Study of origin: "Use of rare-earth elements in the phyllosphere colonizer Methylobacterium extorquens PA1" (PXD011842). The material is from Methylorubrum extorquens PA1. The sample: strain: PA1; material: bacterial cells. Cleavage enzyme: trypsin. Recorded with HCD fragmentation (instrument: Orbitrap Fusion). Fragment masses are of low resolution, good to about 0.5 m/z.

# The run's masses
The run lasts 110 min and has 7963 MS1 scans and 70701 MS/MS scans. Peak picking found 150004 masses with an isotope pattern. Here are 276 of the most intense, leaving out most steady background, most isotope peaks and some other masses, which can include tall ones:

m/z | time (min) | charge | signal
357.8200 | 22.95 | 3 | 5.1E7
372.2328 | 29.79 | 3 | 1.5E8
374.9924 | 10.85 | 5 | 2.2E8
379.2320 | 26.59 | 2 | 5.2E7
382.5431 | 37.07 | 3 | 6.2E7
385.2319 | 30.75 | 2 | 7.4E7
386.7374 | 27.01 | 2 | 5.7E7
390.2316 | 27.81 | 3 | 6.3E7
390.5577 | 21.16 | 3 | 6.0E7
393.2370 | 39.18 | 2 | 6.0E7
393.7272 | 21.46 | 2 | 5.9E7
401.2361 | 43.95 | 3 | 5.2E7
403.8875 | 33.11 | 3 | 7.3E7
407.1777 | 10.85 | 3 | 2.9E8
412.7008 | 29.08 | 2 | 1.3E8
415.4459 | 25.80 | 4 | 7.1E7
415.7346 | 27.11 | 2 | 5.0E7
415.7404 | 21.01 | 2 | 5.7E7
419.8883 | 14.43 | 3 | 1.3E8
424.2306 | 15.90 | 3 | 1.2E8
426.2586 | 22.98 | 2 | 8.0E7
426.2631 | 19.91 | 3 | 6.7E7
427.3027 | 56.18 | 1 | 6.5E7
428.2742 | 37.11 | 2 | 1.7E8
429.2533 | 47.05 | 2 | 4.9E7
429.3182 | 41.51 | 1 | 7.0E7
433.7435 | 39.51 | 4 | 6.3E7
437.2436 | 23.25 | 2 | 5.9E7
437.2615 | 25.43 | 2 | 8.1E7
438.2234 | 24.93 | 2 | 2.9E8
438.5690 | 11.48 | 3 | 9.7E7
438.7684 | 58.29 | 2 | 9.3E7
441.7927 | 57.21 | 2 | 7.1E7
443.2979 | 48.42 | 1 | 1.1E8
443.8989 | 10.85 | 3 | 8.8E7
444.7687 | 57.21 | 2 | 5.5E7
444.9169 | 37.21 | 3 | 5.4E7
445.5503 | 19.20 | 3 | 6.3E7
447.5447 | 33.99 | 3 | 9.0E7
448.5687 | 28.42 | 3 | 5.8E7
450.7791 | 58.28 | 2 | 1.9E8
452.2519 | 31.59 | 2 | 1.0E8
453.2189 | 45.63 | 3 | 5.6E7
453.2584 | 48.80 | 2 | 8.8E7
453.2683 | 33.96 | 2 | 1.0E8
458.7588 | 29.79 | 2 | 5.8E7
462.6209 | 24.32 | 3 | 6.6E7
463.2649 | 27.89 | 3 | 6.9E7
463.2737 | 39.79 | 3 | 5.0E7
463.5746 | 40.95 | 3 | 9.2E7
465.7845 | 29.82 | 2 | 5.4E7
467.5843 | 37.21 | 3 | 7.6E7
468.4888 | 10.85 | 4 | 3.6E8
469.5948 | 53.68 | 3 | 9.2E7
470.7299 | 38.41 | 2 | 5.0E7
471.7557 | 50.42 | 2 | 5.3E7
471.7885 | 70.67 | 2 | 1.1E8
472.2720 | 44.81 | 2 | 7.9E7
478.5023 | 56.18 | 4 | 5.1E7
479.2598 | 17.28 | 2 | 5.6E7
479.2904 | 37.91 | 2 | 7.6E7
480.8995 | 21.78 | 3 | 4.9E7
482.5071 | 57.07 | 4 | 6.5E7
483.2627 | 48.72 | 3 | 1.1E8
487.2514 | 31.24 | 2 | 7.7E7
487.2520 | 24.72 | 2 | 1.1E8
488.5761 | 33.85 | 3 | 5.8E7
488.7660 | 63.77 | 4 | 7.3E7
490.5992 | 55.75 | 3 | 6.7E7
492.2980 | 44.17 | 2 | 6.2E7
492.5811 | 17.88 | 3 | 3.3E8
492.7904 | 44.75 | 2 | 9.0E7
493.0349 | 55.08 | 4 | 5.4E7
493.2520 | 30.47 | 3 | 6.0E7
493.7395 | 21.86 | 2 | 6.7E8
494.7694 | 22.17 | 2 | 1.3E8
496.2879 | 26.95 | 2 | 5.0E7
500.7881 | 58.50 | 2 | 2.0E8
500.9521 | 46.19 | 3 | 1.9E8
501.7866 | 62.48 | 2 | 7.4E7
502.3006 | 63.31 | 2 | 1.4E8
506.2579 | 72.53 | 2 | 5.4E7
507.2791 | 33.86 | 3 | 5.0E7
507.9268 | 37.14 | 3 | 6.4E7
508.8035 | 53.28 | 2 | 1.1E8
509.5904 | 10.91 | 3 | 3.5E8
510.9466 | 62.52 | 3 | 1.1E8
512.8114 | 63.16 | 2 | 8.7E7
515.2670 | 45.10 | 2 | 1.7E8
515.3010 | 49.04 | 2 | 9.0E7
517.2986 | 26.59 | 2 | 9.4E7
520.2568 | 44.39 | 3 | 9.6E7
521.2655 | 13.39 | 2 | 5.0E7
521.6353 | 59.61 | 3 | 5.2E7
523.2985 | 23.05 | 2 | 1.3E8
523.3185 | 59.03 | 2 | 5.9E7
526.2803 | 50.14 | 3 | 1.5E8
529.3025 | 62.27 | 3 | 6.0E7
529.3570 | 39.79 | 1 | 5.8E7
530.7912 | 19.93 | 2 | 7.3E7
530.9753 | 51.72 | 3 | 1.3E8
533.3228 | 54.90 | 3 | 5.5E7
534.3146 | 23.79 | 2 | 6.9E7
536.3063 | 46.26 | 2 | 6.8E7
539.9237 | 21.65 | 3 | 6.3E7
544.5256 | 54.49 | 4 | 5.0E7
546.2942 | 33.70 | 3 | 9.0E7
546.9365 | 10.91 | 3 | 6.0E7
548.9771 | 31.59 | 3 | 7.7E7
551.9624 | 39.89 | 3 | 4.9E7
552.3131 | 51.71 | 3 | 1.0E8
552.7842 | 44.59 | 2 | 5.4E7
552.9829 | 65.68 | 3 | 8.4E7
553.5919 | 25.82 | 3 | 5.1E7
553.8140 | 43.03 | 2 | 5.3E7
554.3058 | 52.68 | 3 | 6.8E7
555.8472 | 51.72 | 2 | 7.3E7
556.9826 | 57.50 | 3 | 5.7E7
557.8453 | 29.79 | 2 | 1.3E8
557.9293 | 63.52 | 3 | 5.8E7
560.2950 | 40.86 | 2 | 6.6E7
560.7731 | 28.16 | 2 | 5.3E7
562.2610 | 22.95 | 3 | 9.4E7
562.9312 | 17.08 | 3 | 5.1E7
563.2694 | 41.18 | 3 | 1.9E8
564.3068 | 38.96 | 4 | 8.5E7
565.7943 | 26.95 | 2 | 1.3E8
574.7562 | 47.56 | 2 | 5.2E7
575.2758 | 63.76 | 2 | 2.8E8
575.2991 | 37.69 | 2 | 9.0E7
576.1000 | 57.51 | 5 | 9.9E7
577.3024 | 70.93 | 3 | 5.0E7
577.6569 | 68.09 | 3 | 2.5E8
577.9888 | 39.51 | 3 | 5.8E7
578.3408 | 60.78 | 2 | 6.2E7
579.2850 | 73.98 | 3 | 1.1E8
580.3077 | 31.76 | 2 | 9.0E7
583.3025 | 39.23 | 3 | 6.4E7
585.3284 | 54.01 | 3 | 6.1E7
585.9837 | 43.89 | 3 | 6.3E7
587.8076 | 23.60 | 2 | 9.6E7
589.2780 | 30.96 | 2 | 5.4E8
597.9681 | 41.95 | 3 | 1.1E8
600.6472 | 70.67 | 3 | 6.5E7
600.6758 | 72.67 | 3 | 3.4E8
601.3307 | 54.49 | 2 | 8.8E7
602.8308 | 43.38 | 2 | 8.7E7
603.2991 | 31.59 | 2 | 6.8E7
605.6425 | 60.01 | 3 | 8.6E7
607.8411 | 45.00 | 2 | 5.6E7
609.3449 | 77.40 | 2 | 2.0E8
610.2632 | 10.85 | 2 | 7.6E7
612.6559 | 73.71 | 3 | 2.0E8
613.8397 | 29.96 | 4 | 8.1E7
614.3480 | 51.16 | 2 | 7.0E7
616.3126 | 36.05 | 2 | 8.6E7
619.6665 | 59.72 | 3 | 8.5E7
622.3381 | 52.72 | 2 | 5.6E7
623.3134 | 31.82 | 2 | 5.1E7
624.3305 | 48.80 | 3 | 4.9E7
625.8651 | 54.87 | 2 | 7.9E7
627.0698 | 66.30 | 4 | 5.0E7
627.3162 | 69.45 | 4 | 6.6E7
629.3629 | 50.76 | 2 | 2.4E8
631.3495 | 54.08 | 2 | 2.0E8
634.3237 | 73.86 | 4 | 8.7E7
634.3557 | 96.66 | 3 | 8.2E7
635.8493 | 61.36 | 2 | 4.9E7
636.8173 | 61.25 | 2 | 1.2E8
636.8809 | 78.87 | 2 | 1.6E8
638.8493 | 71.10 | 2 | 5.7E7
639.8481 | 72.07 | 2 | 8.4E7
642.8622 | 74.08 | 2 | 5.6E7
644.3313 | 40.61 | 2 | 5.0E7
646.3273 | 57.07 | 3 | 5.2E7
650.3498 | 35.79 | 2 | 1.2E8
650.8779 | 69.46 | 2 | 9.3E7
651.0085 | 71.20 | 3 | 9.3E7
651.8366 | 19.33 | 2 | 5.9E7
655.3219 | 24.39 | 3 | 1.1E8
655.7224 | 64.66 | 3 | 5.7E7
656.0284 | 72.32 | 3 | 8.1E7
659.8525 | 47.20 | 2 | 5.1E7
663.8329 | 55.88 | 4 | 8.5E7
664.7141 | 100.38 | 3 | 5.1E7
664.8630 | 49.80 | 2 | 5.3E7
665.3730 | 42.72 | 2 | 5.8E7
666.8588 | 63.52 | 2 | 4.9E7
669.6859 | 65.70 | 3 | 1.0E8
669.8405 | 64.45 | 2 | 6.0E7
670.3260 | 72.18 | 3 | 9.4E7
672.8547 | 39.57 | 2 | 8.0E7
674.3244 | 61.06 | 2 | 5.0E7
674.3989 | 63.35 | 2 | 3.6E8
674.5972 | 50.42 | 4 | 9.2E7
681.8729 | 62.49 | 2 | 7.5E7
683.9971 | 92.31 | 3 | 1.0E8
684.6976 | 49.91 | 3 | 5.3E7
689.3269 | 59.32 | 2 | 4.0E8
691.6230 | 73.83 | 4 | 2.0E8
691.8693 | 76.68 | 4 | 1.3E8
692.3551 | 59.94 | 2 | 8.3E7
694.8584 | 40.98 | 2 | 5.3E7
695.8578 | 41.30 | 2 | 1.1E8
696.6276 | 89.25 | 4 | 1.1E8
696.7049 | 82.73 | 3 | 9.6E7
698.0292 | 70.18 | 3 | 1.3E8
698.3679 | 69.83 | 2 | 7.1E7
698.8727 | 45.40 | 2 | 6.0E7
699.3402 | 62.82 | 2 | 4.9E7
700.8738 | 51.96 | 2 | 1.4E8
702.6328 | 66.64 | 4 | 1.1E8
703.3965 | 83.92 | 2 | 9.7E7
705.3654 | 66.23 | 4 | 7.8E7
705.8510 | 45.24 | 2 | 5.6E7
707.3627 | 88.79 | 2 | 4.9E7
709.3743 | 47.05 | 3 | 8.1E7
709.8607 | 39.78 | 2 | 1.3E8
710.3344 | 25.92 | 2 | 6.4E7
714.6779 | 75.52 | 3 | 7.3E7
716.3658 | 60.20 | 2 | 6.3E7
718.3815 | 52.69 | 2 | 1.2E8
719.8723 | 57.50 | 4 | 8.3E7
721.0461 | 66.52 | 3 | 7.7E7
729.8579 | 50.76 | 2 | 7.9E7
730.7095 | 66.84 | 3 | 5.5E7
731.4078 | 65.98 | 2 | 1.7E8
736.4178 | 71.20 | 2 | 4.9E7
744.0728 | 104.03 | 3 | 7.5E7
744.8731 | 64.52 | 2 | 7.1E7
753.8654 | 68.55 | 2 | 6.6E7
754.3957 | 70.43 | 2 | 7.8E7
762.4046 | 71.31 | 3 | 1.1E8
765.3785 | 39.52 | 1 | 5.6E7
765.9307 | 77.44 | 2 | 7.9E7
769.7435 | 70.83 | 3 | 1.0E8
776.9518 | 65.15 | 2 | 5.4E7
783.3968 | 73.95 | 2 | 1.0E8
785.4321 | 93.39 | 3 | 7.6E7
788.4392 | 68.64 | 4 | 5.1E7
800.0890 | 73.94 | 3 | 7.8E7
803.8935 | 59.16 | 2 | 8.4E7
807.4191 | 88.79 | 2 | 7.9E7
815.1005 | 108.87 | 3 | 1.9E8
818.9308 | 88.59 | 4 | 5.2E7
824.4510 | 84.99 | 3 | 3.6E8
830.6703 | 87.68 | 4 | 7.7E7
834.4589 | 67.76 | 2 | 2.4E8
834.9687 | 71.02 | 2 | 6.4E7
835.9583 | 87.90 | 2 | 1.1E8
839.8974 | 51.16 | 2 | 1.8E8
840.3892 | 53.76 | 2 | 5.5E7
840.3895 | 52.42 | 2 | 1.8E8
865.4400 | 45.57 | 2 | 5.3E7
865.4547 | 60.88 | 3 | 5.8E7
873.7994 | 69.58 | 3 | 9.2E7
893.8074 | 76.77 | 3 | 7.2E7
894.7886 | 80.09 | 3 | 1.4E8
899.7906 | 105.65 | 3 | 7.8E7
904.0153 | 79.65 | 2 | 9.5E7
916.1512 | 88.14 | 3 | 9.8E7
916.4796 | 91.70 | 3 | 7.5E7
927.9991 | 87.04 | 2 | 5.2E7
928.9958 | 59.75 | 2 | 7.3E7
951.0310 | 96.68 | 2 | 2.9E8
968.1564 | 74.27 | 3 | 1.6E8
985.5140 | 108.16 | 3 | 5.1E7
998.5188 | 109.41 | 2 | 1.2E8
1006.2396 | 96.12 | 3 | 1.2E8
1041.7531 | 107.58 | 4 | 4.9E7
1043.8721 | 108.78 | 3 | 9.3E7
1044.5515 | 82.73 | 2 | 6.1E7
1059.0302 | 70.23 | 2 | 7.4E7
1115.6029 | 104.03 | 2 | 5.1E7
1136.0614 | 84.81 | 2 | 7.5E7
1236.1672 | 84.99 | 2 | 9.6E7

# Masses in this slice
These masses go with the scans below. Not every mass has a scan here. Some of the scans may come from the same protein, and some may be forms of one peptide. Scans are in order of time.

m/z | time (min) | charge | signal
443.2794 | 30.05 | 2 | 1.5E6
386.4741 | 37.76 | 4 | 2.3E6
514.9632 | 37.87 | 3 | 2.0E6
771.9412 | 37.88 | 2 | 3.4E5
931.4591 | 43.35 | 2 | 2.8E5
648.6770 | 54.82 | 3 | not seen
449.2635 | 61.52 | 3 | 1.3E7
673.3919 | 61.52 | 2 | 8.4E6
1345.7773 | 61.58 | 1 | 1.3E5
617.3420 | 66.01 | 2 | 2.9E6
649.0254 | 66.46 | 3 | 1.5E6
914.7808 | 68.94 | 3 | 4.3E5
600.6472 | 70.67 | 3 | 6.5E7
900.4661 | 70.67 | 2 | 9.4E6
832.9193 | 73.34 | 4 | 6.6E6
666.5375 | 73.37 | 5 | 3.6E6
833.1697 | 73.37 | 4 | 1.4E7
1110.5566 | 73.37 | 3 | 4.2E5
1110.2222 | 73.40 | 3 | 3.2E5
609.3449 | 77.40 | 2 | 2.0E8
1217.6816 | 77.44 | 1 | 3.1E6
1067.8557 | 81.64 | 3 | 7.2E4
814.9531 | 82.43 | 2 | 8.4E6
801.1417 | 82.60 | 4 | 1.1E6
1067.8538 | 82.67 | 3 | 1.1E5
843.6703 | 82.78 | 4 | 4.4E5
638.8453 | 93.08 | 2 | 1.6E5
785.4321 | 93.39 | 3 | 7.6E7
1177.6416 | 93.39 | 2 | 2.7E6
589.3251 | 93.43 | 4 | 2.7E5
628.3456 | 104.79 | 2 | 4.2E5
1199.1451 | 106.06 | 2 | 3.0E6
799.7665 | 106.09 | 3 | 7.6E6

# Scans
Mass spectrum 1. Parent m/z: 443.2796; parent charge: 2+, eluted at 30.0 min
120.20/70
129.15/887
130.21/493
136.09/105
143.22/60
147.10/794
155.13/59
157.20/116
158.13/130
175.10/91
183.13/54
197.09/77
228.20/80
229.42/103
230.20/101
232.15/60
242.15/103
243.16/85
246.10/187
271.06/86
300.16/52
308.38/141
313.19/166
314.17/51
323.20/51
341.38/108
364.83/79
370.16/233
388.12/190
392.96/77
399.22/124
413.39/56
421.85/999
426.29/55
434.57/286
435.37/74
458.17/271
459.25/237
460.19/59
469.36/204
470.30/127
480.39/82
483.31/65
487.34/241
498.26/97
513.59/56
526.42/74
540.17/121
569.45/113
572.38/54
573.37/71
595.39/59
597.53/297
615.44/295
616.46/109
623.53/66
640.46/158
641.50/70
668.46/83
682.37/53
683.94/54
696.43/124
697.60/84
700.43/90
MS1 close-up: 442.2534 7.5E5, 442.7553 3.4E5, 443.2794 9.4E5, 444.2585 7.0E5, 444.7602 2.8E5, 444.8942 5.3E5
Rank 1: [+43.0058]-GGLKVAAVK - fairly high, 90%
Source protein: Chaperonin GroEL (groEL, A0A1S1NYT7, Methylorubrum extorquens)
What each peak is:
y(1)-H2O: 129.15
y(1): 147.10
b(2): 158.13
y(2)-H2O: 228.20
y(2): 246.10
b(3): 271.06
y(3)-NH3: 300.16
y(6)^2: 308.38
y(7)^2: 364.83
y(4): 388.12
b(4): 399.22
prec-H2O^2: 434.57
b(5)-H2O: 480.39
y(5): 487.34
b(5): 498.26
b(6): 569.45
y(6): 615.44
y(6)+i: 616.46
b(7): 640.46
b(7)+i: 641.50

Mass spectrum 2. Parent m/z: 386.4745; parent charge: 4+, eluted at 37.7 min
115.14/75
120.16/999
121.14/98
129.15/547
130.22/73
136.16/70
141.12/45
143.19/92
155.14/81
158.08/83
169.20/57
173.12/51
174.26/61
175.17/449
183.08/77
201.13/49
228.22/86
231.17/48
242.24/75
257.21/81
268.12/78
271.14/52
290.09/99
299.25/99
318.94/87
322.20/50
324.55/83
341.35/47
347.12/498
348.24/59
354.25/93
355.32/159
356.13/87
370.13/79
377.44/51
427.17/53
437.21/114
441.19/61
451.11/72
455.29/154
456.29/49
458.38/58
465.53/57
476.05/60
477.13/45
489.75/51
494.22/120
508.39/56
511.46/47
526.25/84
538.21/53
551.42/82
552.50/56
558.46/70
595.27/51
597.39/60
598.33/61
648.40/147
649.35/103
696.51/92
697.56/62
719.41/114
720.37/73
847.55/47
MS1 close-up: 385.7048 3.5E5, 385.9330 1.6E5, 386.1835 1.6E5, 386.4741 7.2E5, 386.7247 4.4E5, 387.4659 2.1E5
Rank 1: GGLKVAAVKAPGFGDR - high, 99%
Source protein: Chaperonin GroEL (groEL, A0A1S1NYT7, Methylorubrum extorquens)
What each peak is:
b(2): 115.14
immonium F: 120.16
y(1)-NH3: 158.08
y(1): 175.17
b(3) or b(5)^2: 228.22
y(2): 290.09
b(7)^2 or b(10)^3: 299.25
y(3): 347.12
b(5)-H2O: 437.21
b(5): 455.29
b(5)+i: 456.29
y(4): 494.22
b(6)-H2O: 508.39
b(6): 526.25
y(5): 551.42
b(7): 597.39
y(6): 648.40
b(8): 696.51
y(7): 719.41
y(8): 847.55

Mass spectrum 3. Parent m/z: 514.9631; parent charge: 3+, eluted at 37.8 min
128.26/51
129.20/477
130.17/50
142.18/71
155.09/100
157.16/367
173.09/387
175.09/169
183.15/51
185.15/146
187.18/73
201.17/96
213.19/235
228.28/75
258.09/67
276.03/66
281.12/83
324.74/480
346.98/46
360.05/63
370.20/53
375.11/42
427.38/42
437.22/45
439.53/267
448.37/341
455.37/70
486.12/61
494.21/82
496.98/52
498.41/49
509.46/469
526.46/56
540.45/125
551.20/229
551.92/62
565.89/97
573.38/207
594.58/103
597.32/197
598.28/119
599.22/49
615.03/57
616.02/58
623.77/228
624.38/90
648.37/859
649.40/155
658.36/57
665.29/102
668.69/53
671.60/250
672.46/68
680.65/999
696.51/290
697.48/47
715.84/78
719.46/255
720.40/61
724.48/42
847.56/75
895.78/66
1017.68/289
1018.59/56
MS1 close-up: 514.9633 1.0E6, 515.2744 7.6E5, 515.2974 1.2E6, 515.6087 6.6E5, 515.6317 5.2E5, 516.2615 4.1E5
The same neutral mass as scan 2, at another charge and at about the same time. The peaks in common include scan 2's b(7), b(8), y(1), y(4), y(5), y(6), y(7) and y(8).
Rank 1: GGLKVAAVKAPGFGDR - high, 99%
Source protein: Chaperonin GroEL (groEL, A0A1S1NYT7, Methylorubrum extorquens)
What each peak is:
y(1)-H2O: 157.16
y(1): 175.09
y(6)^2: 324.74
b(10)-H2O^2 or y(13)^3: 439.53
b(10)^2: 448.37
b(5): 455.37
y(4): 494.21
b(11)^2: 496.98
b(6): 526.46
y(5): 551.20
y(12)^2: 594.58
b(7): 597.32
y(6): 648.37
y(6)+i: 649.40
y(13)^2: 658.36
b(8): 696.51
b(8)+i: 697.48
y(7): 719.46
y(7)+i: 720.40
y(8): 847.56
b(10): 895.78
y(10): 1017.68
y(10)+i: 1018.59

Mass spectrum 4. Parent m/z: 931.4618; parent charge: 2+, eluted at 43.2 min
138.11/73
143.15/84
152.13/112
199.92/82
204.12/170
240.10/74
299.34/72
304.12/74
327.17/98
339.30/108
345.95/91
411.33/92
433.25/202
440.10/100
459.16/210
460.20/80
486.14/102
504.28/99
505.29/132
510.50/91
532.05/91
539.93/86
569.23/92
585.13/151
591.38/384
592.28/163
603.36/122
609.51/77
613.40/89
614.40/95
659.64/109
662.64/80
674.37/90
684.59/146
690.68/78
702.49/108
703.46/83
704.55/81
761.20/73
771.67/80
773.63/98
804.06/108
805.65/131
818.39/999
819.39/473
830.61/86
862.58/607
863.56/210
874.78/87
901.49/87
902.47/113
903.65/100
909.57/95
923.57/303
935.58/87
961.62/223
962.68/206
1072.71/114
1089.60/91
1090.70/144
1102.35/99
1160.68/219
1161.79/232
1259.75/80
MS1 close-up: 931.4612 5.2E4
Rank 1: VASSEEVAQVGTISANGDK - high, 99%
Source protein: Chaperonin GroEL (groEL, A0A1S1NYT7, Methylorubrum extorquens)
What each peak is:
a(2): 143.15
b(3)-H2O: 240.10
y(4): 433.25
y(5): 504.28
y(6): 591.38
y(6)+i: 592.28
b(6): 603.36
a(7): 674.37
b(7): 702.49
y(8): 805.65
y(9): 862.58
y(9)+i: 863.56
b(9): 901.49
y(10): 961.62
y(11): 1089.60
y(12): 1160.68
y(13): 1259.75

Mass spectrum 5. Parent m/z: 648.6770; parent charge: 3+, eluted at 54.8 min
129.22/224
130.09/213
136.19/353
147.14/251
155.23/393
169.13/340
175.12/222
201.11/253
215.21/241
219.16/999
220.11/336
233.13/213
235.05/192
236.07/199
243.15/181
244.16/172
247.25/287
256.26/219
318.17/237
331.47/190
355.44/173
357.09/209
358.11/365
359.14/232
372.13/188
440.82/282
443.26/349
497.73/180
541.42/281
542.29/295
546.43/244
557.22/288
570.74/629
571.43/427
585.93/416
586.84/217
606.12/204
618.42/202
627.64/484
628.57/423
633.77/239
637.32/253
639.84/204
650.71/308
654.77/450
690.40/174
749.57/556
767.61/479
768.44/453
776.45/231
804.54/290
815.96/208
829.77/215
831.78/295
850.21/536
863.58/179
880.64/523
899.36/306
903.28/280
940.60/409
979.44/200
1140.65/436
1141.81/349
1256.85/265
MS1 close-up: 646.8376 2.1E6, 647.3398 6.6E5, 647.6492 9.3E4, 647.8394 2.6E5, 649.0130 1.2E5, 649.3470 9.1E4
Rank 1: M[+15.9949]VAELEDPYILIHEKK - high, 99%
Source protein: Chaperonin GroEL (groEL, A0A1S1NYT7, Methylorubrum extorquens)
What each peak is:
y(1)-H2O: 129.22
immonium Y: 136.19
y(1): 147.14
a(2): 219.16
b(2): 247.25
b(3): 318.17
y(7)^2: 440.82
y(4): 541.42
b(5)-H2O: 542.29
y(9)^2: 570.74
y(5): 654.77
y(12)^2: 749.57
y(6): 767.61
a(7): 776.45
b(7): 804.54
y(7)-NH3: 863.58
y(7): 880.64
y(15)^2 or b(15)^2: 899.36
y(9): 1140.65
y(9)+i: 1141.81

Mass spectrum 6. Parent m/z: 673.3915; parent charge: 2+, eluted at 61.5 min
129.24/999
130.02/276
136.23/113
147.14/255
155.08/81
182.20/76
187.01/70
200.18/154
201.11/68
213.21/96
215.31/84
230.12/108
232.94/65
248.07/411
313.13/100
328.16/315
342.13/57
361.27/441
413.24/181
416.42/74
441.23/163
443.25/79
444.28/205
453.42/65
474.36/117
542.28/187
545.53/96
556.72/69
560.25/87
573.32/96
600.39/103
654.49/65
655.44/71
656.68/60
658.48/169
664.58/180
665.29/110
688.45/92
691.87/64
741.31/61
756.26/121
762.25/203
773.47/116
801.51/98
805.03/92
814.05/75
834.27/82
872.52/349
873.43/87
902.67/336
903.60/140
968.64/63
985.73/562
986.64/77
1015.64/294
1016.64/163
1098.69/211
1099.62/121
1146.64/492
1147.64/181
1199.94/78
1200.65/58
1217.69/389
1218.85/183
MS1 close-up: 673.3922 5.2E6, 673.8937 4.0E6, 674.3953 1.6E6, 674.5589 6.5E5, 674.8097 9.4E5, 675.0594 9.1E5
Rank 1: KAMLEDIAILTK - high, 99%
Source protein: Chaperonin GroEL (groEL, A0A1S1NYT7, Methylorubrum extorquens)
What each peak is:
y(1)-H2O: 129.24
y(1): 147.14
b(2)-H2O: 182.20
b(2): 200.18
y(2)-H2O: 230.12
y(2): 248.07
b(3)-H2O: 313.13
y(3): 361.27
a(4): 416.42
b(4): 444.28
y(4): 474.36
y(5): 545.53
b(5): 573.32
b(11)^2 or y(11)-H2O^2: 600.39
y(6): 658.48
prec-H2O^2: 664.58
b(6): 688.45
y(7): 773.47
b(7): 801.51
b(8): 872.52
b(8)+i: 873.43
y(8): 902.67
y(8)+i: 903.60
b(9)-NH3: 968.64
b(9): 985.73
b(9)+i: 986.64
y(9): 1015.64
y(9)+i: 1016.64
b(10): 1098.69
b(10)+i: 1099.62
y(10): 1146.64
y(10)+i: 1147.64
y(11)-NH3: 1200.65
y(11): 1217.69
y(11)+i: 1218.85

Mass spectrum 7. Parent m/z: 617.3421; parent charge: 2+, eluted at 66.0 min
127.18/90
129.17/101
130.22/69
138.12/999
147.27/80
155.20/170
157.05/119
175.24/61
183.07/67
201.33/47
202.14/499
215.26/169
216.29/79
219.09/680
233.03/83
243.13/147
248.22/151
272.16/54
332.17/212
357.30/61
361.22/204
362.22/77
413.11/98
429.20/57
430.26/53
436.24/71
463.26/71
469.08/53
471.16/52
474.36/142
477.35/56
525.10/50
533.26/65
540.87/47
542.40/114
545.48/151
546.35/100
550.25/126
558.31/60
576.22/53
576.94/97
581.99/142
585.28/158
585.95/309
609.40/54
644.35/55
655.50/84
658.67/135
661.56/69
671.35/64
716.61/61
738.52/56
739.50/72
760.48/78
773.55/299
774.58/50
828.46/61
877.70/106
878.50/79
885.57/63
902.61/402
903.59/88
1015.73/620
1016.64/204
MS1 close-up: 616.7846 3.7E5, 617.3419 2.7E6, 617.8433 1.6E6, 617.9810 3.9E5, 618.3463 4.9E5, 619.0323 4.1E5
Compared with scan 6, this peptide measures about 112.10 Da lighter. The peaks in common include that scan's y(2), y(3), y(4), y(5), y(6), y(7), y(8) and y(9). Moved by the same mass: that scan's b(4) to 332.17 (b(3) here), b(6) to 576.22 (b(5) here), b(8) to 760.48 (b(7) here).
Rank 1: AM[+15.9949]LEDIAILTK - high, 99%
Source protein: Chaperonin GroEL (groEL, A0A1S1NYT7, Methylorubrum extorquens)
What each peak is:
y(1)-H2O: 129.17
y(1): 147.27
b(2): 219.09
y(2): 248.22
b(3): 332.17
y(3): 361.22
y(4): 474.36
y(5): 545.48
b(5)-H2O: 558.31
b(5): 576.22
y(10)^2: 581.99
y(6): 658.67
b(6)-H2O: 671.35
b(7): 760.48
y(7): 773.55
y(7)+i: 774.58
y(8)-NH3: 885.57
y(8): 902.61
y(8)+i: 903.59
y(9): 1015.73
y(9)+i: 1016.64

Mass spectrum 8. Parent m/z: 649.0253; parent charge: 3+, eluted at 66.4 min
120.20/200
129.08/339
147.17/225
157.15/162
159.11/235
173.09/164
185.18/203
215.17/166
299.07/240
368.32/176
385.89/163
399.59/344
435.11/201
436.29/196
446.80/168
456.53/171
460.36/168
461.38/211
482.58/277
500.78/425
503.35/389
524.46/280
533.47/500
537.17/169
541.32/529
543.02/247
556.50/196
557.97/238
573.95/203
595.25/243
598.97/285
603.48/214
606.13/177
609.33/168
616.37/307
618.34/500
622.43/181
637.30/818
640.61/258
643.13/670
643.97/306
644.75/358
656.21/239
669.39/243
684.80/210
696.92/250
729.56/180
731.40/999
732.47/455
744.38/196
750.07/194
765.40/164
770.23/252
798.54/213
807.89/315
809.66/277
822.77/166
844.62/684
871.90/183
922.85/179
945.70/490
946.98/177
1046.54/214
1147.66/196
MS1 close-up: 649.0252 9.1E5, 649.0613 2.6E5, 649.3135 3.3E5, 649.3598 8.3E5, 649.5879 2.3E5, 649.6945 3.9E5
Rank 1: [+43.0058]-VRIEKETTTIIDGLGEK - fairly high, 90%
Source protein: Chaperonin GroEL (groEL, A0A1S1NYT7, Methylorubrum extorquens)
What each peak is:
y(1)-H2O: 129.08
y(1): 147.17
b(8)^2: 500.78
y(5): 503.35
b(4): 541.32
b(10)-H2O^2: 598.97
y(6): 618.34
prec-H2O^3: 643.13
b(5): 669.39
y(7): 731.40
y(7)+i: 732.47
b(6): 798.54
y(8): 844.62
y(9): 945.70
y(10): 1046.54
y(11): 1147.66

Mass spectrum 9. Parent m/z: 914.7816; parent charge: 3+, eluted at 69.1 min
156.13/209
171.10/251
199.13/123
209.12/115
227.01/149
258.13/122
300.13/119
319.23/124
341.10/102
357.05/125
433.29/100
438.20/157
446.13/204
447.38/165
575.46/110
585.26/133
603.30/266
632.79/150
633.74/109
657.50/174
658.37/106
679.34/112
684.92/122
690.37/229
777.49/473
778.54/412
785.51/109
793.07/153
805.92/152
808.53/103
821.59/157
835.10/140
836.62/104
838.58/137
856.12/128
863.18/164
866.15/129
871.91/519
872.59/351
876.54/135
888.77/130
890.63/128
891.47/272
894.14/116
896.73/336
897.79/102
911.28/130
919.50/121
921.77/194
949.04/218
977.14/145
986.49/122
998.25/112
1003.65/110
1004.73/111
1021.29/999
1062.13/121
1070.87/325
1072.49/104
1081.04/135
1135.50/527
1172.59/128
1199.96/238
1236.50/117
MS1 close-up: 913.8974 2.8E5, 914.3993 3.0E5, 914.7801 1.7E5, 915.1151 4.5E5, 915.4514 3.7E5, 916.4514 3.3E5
Rank 1: VASSEEVAQVGTISANGDKEIGEMIAH - high, 99%
Source protein: Chaperonin GroEL (groEL, A0A1S1NYT7, Methylorubrum extorquens)
What each peak is:
y(1): 156.13
b(2): 171.10
y(2)-H2O: 209.12
y(2): 227.01
b(3): 258.13
b(6)-H2O: 585.26
b(6): 603.30
y(15)^2: 793.07
y(17)^2: 871.91
y(18)^2: 921.77
y(20)^2: 1021.29
y(21)^2: 1070.87
b(22)^2: 1072.49
y(22)^2: 1135.50
y(23)^2: 1199.96

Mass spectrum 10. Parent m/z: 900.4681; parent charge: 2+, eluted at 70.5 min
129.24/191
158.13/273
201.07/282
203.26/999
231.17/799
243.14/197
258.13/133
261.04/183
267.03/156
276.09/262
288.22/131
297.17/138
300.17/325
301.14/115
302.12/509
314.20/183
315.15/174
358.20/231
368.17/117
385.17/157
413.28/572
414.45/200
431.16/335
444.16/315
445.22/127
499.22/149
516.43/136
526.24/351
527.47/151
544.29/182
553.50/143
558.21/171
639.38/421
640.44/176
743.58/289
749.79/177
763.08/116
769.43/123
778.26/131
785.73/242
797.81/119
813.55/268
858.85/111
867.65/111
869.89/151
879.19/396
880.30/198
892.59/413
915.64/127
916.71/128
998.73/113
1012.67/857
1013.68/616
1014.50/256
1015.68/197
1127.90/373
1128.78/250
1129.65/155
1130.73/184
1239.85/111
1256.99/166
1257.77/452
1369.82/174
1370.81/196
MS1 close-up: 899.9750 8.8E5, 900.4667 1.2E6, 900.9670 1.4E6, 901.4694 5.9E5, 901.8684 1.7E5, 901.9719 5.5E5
Rank 1: MVAELEDPYILIHEK - high, 99%
Source protein: Chaperonin GroEL (groEL, A0A1S1NYT7, Methylorubrum extorquens)
What each peak is:
y(1)-H2O: 129.24
a(2): 203.26
b(2): 231.17
y(2)-H2O: 258.13
y(2): 276.09
b(3): 302.12
y(3): 413.28
y(3)+i: 414.45
b(4): 431.16
a(5): 516.43
y(4): 526.24
b(5): 544.29
y(5): 639.38
y(5)+i: 640.44
b(13)^2: 763.08
y(13)^2: 785.73
y(7): 915.64
y(8): 1012.67
y(8)+i: 1013.68
y(9): 1127.90
y(9)+i: 1128.78
y(11): 1369.82

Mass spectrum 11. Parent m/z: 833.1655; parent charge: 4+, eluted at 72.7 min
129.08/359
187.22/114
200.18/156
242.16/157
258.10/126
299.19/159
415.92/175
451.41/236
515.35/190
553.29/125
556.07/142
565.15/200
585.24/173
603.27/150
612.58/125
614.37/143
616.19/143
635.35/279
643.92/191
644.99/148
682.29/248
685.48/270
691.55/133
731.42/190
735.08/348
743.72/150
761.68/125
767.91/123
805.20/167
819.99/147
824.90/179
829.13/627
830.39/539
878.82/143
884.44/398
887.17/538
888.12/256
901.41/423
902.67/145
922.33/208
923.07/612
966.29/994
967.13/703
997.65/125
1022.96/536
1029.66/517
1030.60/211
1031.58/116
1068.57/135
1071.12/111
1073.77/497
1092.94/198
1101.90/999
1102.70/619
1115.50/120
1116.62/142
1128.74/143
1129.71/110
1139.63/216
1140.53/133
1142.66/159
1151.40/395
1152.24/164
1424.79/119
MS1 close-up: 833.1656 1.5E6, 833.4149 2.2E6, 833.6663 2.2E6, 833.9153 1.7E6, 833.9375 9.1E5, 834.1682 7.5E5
Rank 1: KVASSEEVAQVGTISAN[+0.9840]GDKEIGEMIAHAMQK - fairly high, 85%
Source protein: Chaperonin GroEL (groEL, A0A1S1NYT7, Methylorubrum extorquens)
What each peak is:
y(1)-H2O: 129.08
a(2): 200.18
y(2)-NH3: 258.10
b(3): 299.19
b(8)^2: 415.92
b(9)^2: 451.41
b(10)^2: 515.35
b(11)^2: 565.15
b(6)-NH3: 585.24
y(5): 614.37
b(13)^2: 643.92
y(19)^3: 682.29
y(6): 685.48
b(7): 731.42
y(21)^3: 735.08
y(13)^2 or b(15)^2: 743.72
y(22)^3: 767.91
b(8): 830.39
b(9)-NH3: 884.44
y(16)^2: 887.17
b(9): 901.41
y(17)^2: 922.33
y(18)^2: 966.29
y(19)^2: 1022.96
b(10): 1029.66
b(10)+i: 1030.60
y(21)^2: 1101.90
y(10): 1115.50
b(11): 1128.74
b(11)+i: 1129.71
y(22)^2: 1151.40

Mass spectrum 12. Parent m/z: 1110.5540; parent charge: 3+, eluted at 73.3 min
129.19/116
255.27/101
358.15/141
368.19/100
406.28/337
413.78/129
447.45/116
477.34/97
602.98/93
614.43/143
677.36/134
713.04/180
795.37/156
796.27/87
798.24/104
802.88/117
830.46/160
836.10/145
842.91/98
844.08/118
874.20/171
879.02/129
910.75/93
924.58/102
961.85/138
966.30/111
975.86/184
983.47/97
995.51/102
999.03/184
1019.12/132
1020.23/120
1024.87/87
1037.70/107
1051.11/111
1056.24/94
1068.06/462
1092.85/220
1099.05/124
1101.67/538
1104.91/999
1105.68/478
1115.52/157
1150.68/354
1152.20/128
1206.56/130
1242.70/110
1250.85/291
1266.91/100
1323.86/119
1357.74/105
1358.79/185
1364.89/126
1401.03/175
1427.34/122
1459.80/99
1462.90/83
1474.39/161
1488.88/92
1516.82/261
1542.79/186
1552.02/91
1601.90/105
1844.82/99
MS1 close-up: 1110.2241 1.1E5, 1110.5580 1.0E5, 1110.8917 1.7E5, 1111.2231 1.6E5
Same neutral mass as scan 11, in a different charge state. Shared peaks include scan 11's b(8), y(5), y(10), y(18)^2 and y(21)^2.
Rank 1: KVASSEEVAQVGTISAN[+0.9840]GDKEIGEMIAHAMQK - fairly high, 85%
Source protein: Chaperonin GroEL (groEL, A0A1S1NYT7, Methylorubrum extorquens)
What each peak is:
y(1)-H2O: 129.19
b(4)-H2O: 368.19
y(3): 406.28
y(4): 477.34
y(5): 614.43
y(7): 798.24
b(8): 830.46
y(18)^2: 966.30
b(29)^3: 975.86
y(31)^3: 1068.06
b(22)-H2O^2: 1099.05
y(21)^2: 1101.67
prec-H2O^3: 1104.91
y(10): 1115.52
y(22)^2: 1150.68
y(24)^2: 1250.85
b(25)^2: 1266.91
y(12): 1357.74
b(27)^2: 1358.79
y(26)^2: 1364.89
b(28)^2: 1427.34
b(29)^2: 1462.90
y(30)-H2O^2: 1542.79
y(30)^2: 1552.02
b(19): 1844.82

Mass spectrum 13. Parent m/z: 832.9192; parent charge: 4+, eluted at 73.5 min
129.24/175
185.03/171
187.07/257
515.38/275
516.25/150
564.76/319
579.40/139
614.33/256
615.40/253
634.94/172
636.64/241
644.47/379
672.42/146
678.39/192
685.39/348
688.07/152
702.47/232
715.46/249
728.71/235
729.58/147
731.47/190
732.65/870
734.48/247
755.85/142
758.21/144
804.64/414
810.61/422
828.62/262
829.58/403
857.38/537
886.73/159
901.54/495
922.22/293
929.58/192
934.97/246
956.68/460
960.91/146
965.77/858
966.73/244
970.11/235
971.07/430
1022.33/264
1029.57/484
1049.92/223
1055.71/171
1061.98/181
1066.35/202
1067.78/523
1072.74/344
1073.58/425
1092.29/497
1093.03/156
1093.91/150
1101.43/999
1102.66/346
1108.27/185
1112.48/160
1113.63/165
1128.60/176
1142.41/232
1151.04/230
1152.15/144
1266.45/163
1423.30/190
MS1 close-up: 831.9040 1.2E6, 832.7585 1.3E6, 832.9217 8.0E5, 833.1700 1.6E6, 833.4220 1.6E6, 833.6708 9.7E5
Compared with scan 11, the neutral mass is about 0.99 Da lighter. Shared peaks include scan 11's b(11), b(11)^2, y(5), y(6), y(16)^2, y(17)^2, y(21)^2 and y(22)^2.
Rank 1: KVASSEEVAQVGTISANGDKEIGEMIAHAMQK - high, 99%
Source protein: Chaperonin GroEL (groEL, A0A1S1NYT7, Methylorubrum extorquens)
What each peak is:
b(10)^2: 515.38
b(11)^2: 564.76
y(5): 614.33
y(6): 685.39
y(20)^3: 715.46
b(7): 731.47
prec-H2O^4: 828.62
y(15)^2: 829.58
y(16)^2: 886.73
b(9): 901.54
y(17)^2: 922.22
y(8): 929.58
y(18)^2: 965.77
y(19)^2: 1022.33
b(10): 1029.57
y(31)^3: 1067.78
y(20)^2: 1072.74
y(21)^2: 1101.43
b(11): 1128.60
y(22)^2: 1151.04
b(25)^2: 1266.45

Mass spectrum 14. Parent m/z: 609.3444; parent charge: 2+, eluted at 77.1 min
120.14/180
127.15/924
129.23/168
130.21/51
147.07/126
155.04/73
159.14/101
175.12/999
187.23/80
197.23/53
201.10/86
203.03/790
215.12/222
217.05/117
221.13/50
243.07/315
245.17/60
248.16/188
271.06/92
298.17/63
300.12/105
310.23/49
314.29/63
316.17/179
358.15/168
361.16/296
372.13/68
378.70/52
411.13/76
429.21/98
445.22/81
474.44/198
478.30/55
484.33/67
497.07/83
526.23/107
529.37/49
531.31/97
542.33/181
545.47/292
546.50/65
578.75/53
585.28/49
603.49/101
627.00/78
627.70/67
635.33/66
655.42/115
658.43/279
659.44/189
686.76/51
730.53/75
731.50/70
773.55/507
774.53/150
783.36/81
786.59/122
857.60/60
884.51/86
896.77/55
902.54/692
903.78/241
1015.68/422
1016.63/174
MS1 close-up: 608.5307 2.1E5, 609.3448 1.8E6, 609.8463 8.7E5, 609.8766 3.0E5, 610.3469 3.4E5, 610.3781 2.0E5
Compared with scan 7, this peptide measures about 16.00 Da lighter. The peaks in common include scan 7's y(2), y(3), y(4), y(5), y(6), y(7), y(8) and y(9). Shifted by that mass: scan 7's b(2) to 203.03, b(3) to 316.17.
Rank 1: AMLEDIAILTK - high, 99%
Source protein: Chaperonin GroEL (groEL, A0A1S1NYT7, Methylorubrum extorquens)
What each peak is:
y(1)-H2O: 129.23
y(1): 147.07
a(2): 175.12
b(2): 203.03
y(2): 248.16
b(3)-H2O: 298.17
b(3): 316.17
y(3): 361.16
b(4): 445.22
y(4): 474.44
b(5)-H2O: 542.33
y(5): 545.47
y(5)+i: 546.50
b(6)-H2O: 655.42
y(6): 658.43
y(7): 773.55
y(7)+i: 774.53
b(8): 857.60
y(8)-H2O: 884.51
y(8): 902.54
y(9): 1015.68
y(9)+i: 1016.63

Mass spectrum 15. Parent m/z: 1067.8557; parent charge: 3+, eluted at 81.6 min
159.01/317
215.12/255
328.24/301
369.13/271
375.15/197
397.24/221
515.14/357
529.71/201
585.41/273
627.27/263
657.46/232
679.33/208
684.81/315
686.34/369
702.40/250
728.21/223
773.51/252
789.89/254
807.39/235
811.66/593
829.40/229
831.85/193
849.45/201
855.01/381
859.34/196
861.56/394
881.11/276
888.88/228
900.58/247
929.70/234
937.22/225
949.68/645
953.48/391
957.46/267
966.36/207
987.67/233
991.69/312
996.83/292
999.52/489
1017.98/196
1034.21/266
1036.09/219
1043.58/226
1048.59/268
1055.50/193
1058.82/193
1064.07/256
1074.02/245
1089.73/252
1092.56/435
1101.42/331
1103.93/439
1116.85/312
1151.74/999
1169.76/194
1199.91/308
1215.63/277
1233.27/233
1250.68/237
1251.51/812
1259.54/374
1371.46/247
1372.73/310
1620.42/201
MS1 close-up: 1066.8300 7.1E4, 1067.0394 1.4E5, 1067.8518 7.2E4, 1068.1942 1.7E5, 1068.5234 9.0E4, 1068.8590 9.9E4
Rank 1: none found

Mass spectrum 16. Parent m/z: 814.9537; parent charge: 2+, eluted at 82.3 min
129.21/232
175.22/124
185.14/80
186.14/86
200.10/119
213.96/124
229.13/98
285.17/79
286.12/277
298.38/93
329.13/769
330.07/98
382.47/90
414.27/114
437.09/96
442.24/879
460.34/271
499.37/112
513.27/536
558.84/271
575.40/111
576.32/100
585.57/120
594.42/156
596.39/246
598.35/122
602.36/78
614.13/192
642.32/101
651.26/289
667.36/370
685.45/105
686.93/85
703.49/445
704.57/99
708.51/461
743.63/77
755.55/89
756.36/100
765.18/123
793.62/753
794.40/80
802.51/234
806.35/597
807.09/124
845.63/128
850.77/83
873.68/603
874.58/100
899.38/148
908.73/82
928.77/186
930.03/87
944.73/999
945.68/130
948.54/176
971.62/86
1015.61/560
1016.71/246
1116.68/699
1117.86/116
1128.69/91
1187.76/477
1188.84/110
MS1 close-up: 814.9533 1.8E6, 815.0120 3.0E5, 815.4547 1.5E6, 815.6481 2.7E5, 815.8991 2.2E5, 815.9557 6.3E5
Rank 1: [+43.0058]-GIDLATAAAVKDITAR - fairly high, 90%
Source protein: Chaperonin GroEL (groEL, A0A1S1NYT7, Methylorubrum extorquens)
What each peak is:
y(1): 175.22
a(2): 186.14
y(2)-NH3: 229.13
b(3): 329.13
a(4): 414.27
b(4): 442.24
y(4): 460.34
b(5): 513.27
y(11)^2: 558.84
y(5): 575.40
b(12)^2 or y(12)-H2O^2: 585.57
y(12)^2: 594.42
b(6)-H2O: 596.39
b(7)-H2O: 667.36
b(7) or y(6)-H2O: 685.45
y(6): 703.49
y(6)+i: 704.57
y(14)^2: 708.51
b(8): 756.36
y(15)^2: 765.18
y(7): 802.51
prec-H2O^2: 806.35
y(8): 873.68
y(8)+i: 874.58
y(9): 944.73
y(9)+i: 945.68
y(10): 1015.61
y(10)+i: 1016.71
y(11): 1116.68
y(11)+i: 1117.86
y(12): 1187.76
y(12)+i: 1188.84

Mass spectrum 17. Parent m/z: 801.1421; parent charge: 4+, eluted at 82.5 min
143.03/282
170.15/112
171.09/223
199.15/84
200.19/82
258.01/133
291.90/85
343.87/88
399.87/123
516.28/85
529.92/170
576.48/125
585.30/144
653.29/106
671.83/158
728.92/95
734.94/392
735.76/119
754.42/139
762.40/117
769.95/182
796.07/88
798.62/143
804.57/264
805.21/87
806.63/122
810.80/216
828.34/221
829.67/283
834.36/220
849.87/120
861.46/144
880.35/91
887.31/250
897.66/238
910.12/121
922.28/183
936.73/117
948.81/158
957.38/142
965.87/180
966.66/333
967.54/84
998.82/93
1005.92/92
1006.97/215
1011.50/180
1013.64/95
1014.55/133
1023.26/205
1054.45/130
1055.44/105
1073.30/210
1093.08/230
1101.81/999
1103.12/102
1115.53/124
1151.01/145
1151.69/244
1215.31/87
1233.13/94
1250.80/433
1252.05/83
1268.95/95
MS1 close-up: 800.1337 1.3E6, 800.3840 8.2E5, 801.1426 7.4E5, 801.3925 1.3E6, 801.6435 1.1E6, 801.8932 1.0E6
Compared with scan 11, this peptide measures about 128.09 Da lighter. Recurring here: scan 11's y(10), y(16)^2, y(18)^2, y(21)^2, y(21)^3 and y(22)^2. Shifted by that mass: that scan's b(3) to 171.09 (b(2) here).
Rank 1: VASSEEVAQVGTISAN[+0.9840]GDKEIGEMIAHAMQK - fairly high, 85%
Source protein: Chaperonin GroEL (groEL, A0A1S1NYT7, Methylorubrum extorquens)
What each peak is:
a(2): 143.03
b(2): 171.09
y(7)^2: 399.87
b(6)-H2O: 585.30
y(21)^3: 734.94
y(7): 798.62
y(15)^2: 829.67
y(24)^3: 834.36
y(16)^2: 887.31
y(18)^2: 965.87
y(20)^2: 1073.30
y(21)^2: 1101.81
y(10): 1115.53
y(22)^2: 1151.01
y(23)^2: 1215.31
y(24)^2: 1250.80

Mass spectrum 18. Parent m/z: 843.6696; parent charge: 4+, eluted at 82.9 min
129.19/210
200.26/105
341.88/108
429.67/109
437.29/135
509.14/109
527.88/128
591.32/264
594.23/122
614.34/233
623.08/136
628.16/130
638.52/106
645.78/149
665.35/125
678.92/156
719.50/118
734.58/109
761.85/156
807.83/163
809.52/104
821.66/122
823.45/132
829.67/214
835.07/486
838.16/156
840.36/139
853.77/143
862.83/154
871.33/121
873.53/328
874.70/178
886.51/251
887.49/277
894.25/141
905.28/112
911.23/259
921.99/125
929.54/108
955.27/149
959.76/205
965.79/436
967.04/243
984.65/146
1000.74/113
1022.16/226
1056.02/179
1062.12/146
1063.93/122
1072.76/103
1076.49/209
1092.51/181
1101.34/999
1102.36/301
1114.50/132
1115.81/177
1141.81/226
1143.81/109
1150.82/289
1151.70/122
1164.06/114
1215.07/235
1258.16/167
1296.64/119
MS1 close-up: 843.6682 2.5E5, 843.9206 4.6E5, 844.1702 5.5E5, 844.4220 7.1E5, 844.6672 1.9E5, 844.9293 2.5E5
Relative to scan 13, the neutral mass is about 43.00 Da heavier. The peaks in common include scan 13's y(5), y(8), y(15)^2, y(17)^2, y(18)^2, y(19)^2, y(21)^2 and y(22)^2.
Rank 1: K[+43.0058]VASSEEVAQVGTISANGDKEIGEMIAHAMQK - medium, 75%
Source protein: Chaperonin GroEL (groEL, A0A1S1NYT7, Methylorubrum extorquens), if the peptide is right
What each peak is:
y(1)-H2O: 129.19
b(8)^2: 437.29
y(5): 614.34
b(13)^2: 665.35
y(15)^2: 829.67
b(8): 873.53
b(8)+i: 874.70
y(16)^2 or b(18)^2: 886.51
y(17)^2: 921.99
y(8): 929.54
y(18)^2: 965.79
y(19)^2: 1022.16
y(21)^2: 1101.34
y(10): 1115.81
y(22)^2: 1150.82
y(23)^2: 1215.07

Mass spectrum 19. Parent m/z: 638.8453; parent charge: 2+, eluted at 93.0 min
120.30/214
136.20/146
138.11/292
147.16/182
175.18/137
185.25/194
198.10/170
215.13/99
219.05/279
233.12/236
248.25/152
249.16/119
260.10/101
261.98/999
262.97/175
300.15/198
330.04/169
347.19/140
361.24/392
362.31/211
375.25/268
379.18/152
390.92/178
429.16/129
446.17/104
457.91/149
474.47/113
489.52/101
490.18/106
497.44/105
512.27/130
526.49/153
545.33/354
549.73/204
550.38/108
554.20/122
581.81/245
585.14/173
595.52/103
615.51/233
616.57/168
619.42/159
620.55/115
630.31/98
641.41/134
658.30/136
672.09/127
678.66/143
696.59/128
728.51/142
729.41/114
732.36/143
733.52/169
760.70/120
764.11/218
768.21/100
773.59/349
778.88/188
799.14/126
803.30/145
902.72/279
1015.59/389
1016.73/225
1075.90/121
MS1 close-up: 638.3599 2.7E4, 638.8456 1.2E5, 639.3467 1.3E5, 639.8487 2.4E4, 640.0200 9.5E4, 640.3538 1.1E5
Relative to scan 7, the neutral mass is about 43.01 Da heavier. Shared peaks include scan 7's y(3), y(4), y(5), y(6), y(7), y(8), y(9) and y(10)^2. Moved by the same mass: scan 7's b(2) to 261.98, b(3) to 375.25, b(5) to 619.42, b(7) to 803.30.
Rank 1: [+43.0058]-AM[+15.9949]LEDIAILTK - fairly high, 90%
Source protein: Chaperonin GroEL (groEL, A0A1S1NYT7, Methylorubrum extorquens)
What each peak is:
y(1): 147.16
y(2): 248.25
b(2): 261.98
y(6)^2: 330.04
a(3): 347.19
y(3): 361.24
b(3): 375.25
y(4): 474.47
y(5): 545.33
y(10)^2: 581.81
b(5): 619.42
y(6)-NH3: 641.41
y(6): 658.30
b(6): 732.36
y(7): 773.59
b(7): 803.30
y(8): 902.72
y(9): 1015.59
y(9)+i: 1016.73

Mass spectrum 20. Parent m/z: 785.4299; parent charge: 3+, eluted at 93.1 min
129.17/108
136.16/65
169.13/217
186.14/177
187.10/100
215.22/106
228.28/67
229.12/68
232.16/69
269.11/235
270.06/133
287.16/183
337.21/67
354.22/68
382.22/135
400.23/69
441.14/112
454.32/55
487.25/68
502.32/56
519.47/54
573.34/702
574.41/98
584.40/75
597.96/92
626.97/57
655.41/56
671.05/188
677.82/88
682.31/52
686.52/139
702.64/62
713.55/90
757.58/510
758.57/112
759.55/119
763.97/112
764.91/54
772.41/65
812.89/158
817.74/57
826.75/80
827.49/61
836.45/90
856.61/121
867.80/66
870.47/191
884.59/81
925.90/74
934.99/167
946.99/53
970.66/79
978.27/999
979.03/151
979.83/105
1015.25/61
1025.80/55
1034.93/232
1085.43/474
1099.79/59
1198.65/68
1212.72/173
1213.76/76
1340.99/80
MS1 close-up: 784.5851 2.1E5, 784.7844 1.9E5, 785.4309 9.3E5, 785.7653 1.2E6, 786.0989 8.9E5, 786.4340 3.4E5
Rank 1: GQTISEDLGIKLENVALPMLGR - high, 99%
Source protein: Chaperonin GroEL (groEL, A0A1S1NYT7, Methylorubrum extorquens)
What each peak is:
b(2)-NH3: 169.13
b(2): 186.14
y(2)-NH3: 215.22
y(2): 232.16
b(3)-H2O: 269.11
b(3): 287.16
b(4)-H2O: 382.22
b(4): 400.23
b(5): 487.25
y(5): 573.34
y(5)+i: 574.41
y(11)-H2O^2: 597.96
y(12)^2: 671.05
y(6): 686.52
y(7): 757.58
y(7)+i: 758.57
y(15)^2: 812.89
b(8)-NH3: 827.49
y(8): 856.61
y(16)^2: 870.47
y(17)^2: 934.99
y(9): 970.66
y(18)^2: 978.27
y(19)-H2O^2: 1025.80
y(19)^2: 1034.93
y(20)^2: 1085.43
y(11): 1212.72
y(11)+i: 1213.76

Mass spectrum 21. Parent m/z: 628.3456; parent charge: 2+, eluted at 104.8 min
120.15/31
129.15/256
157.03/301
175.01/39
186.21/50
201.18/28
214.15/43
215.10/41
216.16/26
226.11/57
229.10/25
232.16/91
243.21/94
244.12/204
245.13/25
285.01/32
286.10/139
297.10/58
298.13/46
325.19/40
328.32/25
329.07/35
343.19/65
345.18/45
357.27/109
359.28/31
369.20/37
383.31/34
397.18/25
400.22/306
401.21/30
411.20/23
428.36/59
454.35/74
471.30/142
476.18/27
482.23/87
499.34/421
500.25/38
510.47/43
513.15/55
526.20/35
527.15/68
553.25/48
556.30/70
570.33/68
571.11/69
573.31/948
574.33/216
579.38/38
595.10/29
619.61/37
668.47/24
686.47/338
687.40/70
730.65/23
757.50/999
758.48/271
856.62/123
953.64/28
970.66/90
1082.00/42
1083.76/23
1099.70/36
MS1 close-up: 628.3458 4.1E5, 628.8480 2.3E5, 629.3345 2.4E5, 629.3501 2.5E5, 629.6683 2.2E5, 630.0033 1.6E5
Relative to scan 20, this peptide measures about 1098.59 Da lighter. The peaks in common include that scan's y(2), y(5), y(6), y(7), y(8) and y(9).
Rank 1: [+43.0058]-LENVALPMLGR - fairly high, 90%
Source protein: Chaperonin GroEL (groEL, A0A1S1NYT7, Methylorubrum extorquens)
What each peak is:
a(1): 129.15
b(1): 157.03
y(1): 175.01
y(2)-H2O: 214.15
y(2): 232.16
b(2): 286.10
y(3)-NH3: 328.32
y(3): 345.18
b(3)-NH3: 383.31
b(3): 400.22
b(3)+i: 401.21
a(4): 471.30
y(4): 476.18
b(4)-NH3: 482.23
b(4): 499.34
b(4)+i: 500.25
b(5)-NH3: 553.25
y(5)-NH3: 556.30
b(5): 570.33
y(5): 573.31
y(5)+i: 574.33
y(6)-H2O: 668.47
y(6): 686.47
y(6)+i: 687.40
y(7): 757.50
y(7)+i: 758.48
y(8): 856.62
y(9)-NH3: 953.64
y(9): 970.66
y(10): 1099.70

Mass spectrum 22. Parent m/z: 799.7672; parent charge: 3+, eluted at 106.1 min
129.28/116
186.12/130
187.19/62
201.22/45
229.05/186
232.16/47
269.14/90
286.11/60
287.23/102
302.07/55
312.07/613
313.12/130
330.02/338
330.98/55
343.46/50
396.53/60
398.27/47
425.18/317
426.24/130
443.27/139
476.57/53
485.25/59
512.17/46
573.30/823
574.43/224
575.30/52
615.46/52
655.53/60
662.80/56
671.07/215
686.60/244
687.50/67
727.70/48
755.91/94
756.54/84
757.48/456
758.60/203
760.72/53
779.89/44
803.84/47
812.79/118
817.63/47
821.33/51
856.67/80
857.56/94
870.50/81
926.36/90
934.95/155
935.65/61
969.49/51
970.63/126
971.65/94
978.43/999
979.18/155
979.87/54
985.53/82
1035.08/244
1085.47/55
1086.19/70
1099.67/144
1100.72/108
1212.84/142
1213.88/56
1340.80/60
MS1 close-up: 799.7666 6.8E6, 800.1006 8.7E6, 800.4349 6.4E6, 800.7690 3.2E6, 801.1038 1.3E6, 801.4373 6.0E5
Relative to scan 20, this peptide measures about 43.01 Da heavier. Recurring here: that scan's y(9), y(11), y(12)^2, y(15)^2, y(17)^2, y(18)^2, y(19)^2 and y(20)^2. Shifted by that mass: scan 20's b(2) to 229.05, b(3) to 330.02, b(4) to 443.27.
Rank 1: [+43.0058]-GQTISEDLGIKLENVALPMLGR - fairly high, 85%
Source protein: Chaperonin GroEL (groEL, A0A1S1NYT7, Methylorubrum extorquens)
What each peak is:
a(2): 201.22
b(2): 229.05
y(2): 232.16
y(5)^2: 287.23
a(3): 302.07
b(3)-H2O: 312.07
b(3): 330.02
b(4)-H2O: 425.18
b(4): 443.27
b(5)-H2O: 512.17
y(5): 573.30
y(5)+i: 574.43
y(12)^2: 671.07
y(6): 686.60
y(6)+i: 687.50
y(13)^2: 727.70
y(14)^2: 755.91
y(7): 757.48
y(7)+i: 758.60
y(15)^2: 812.79
y(8) or b(16)^2: 856.67
b(9)-H2O or y(17)-NH3^2: 926.36
y(17)^2: 934.95
y(9): 970.63
y(9)+i: 971.65
y(18)^2: 978.43
y(19)^2: 1035.08
y(20)^2: 1085.47
y(10): 1099.67
y(10)+i: 1100.72
y(11): 1212.84
y(11)+i: 1213.88
y(12): 1340.80

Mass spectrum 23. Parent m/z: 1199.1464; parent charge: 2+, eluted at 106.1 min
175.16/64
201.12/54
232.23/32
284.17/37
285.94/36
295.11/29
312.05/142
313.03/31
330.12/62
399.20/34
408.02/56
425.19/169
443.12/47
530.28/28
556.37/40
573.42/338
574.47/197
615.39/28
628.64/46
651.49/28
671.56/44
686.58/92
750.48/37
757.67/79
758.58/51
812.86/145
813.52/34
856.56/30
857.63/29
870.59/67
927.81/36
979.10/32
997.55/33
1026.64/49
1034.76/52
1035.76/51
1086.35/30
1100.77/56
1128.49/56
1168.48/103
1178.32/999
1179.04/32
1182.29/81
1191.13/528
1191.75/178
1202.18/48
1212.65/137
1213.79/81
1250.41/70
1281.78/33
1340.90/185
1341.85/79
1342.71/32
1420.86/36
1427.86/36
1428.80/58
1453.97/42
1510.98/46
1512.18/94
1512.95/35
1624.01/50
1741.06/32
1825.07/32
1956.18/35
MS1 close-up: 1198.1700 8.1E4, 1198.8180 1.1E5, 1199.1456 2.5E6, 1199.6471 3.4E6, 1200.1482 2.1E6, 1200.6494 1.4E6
Same neutral mass as scan 22, in a different charge state and at about the same time. The peaks in common include that scan's y(2), y(5), y(6), y(7), y(11), y(12), y(15)^2 and y(19)^2.
Rank 1: [+43.0058]-GQTISEDLGIKLENVALPMLGR - fairly high, 85%
Source protein: Chaperonin GroEL (groEL, A0A1S1NYT7, Methylorubrum extorquens)
What each peak is:
y(1): 175.16
a(2): 201.12
y(2): 232.23
b(3)-H2O: 312.05
b(3): 330.12
b(4)-H2O: 425.19
b(4): 443.12
b(5): 530.28
y(5)-NH3: 556.37
y(5): 573.42
y(6): 686.58
y(7): 757.67
y(15)^2: 812.86
y(8): 856.56
b(8)-NH3: 870.59
y(19)^2: 1034.76
b(11)-NH3: 1168.48
y(11): 1212.65
y(11)+i: 1213.79
b(12)-NH3: 1281.78
y(12): 1340.90
y(12)+i: 1341.85
b(13): 1427.86
y(13): 1453.97
y(14): 1510.98
b(17): 1825.07

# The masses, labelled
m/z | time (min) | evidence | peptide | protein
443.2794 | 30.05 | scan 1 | [+43.0058]-GGLKVAAVK | groEL
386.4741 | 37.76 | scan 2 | GGLKVAAVKAPGFGDR | groEL
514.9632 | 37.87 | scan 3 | GGLKVAAVKAPGFGDR | groEL
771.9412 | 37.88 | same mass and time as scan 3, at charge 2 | GGLKVAAVKAPGFGDR | groEL
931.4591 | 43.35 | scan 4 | VASSEEVAQVGTISANGDK | groEL
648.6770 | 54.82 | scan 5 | M[+15.9949]VAELEDPYILIHEKK | groEL
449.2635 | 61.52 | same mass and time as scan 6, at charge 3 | KAMLEDIAILTK | groEL
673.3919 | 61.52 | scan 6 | KAMLEDIAILTK | groEL
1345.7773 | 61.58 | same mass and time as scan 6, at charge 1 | KAMLEDIAILTK | groEL
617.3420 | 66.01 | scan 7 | AM[+15.9949]LEDIAILTK | groEL
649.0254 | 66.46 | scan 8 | [+43.0058]-VRIEKETTTIIDGLGEK | groEL
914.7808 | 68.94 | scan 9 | VASSEEVAQVGTISANGDKEIGEMIAH | groEL
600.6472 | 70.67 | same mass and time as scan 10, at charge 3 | MVAELEDPYILIHEK | groEL
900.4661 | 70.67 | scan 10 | MVAELEDPYILIHEK | groEL
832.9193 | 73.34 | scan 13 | KVASSEEVAQVGTISANGDKEIGEMIAHAMQK | groEL
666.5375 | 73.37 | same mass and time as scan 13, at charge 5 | KVASSEEVAQVGTISANGDKEIGEMIAHAMQK | groEL
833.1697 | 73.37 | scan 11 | KVASSEEVAQVGTISAN[+0.9840]GDKEIGEMIAHAMQK | groEL
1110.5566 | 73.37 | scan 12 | KVASSEEVAQVGTISAN[+0.9840]GDKEIGEMIAHAMQK | groEL
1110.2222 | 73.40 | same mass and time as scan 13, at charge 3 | KVASSEEVAQVGTISANGDKEIGEMIAHAMQK | groEL
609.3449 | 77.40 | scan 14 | AMLEDIAILTK | groEL
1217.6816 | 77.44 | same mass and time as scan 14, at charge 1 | AMLEDIAILTK | groEL
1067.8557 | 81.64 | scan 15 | not assigned | -
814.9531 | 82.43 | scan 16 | [+43.0058]-GIDLATAAAVKDITAR | groEL
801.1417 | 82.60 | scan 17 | VASSEEVAQVGTISAN[+0.9840]GDKEIGEMIAHAMQK | groEL
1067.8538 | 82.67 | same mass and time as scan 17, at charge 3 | VASSEEVAQVGTISAN[+0.9840]GDKEIGEMIAHAMQK | groEL
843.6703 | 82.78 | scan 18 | K[+43.0058]VASSEEVAQVGTISANGDKEIGEMIAHAMQK (uncertain) | groEL, if the peptide is right
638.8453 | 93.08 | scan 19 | [+43.0058]-AM[+15.9949]LEDIAILTK | groEL
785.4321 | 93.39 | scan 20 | GQTISEDLGIKLENVALPMLGR | groEL
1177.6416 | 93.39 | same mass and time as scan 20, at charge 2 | GQTISEDLGIKLENVALPMLGR | groEL
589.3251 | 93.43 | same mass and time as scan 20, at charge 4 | GQTISEDLGIKLENVALPMLGR | groEL
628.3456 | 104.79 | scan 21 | [+43.0058]-LENVALPMLGR | groEL
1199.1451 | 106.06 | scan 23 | [+43.0058]-GQTISEDLGIKLENVALPMLGR | groEL
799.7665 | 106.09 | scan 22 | [+43.0058]-GQTISEDLGIKLENVALPMLGR | groEL

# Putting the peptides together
- Scans 1, 2, 3, 4, 5, 6, 7, 8, 9, 10, 11, 12, 13, 14, 16, 17, 19, 20, 21, 22 and 23: 14 peptides of Chaperonin GroEL (groEL, A0A1S1NYT7, Methylorubrum extorquens). These scans cover residues 119-134, 137-168, 211-226, 269-284, 286-319 and 323-339 of its 546 residues. Scan 18 may belong here too.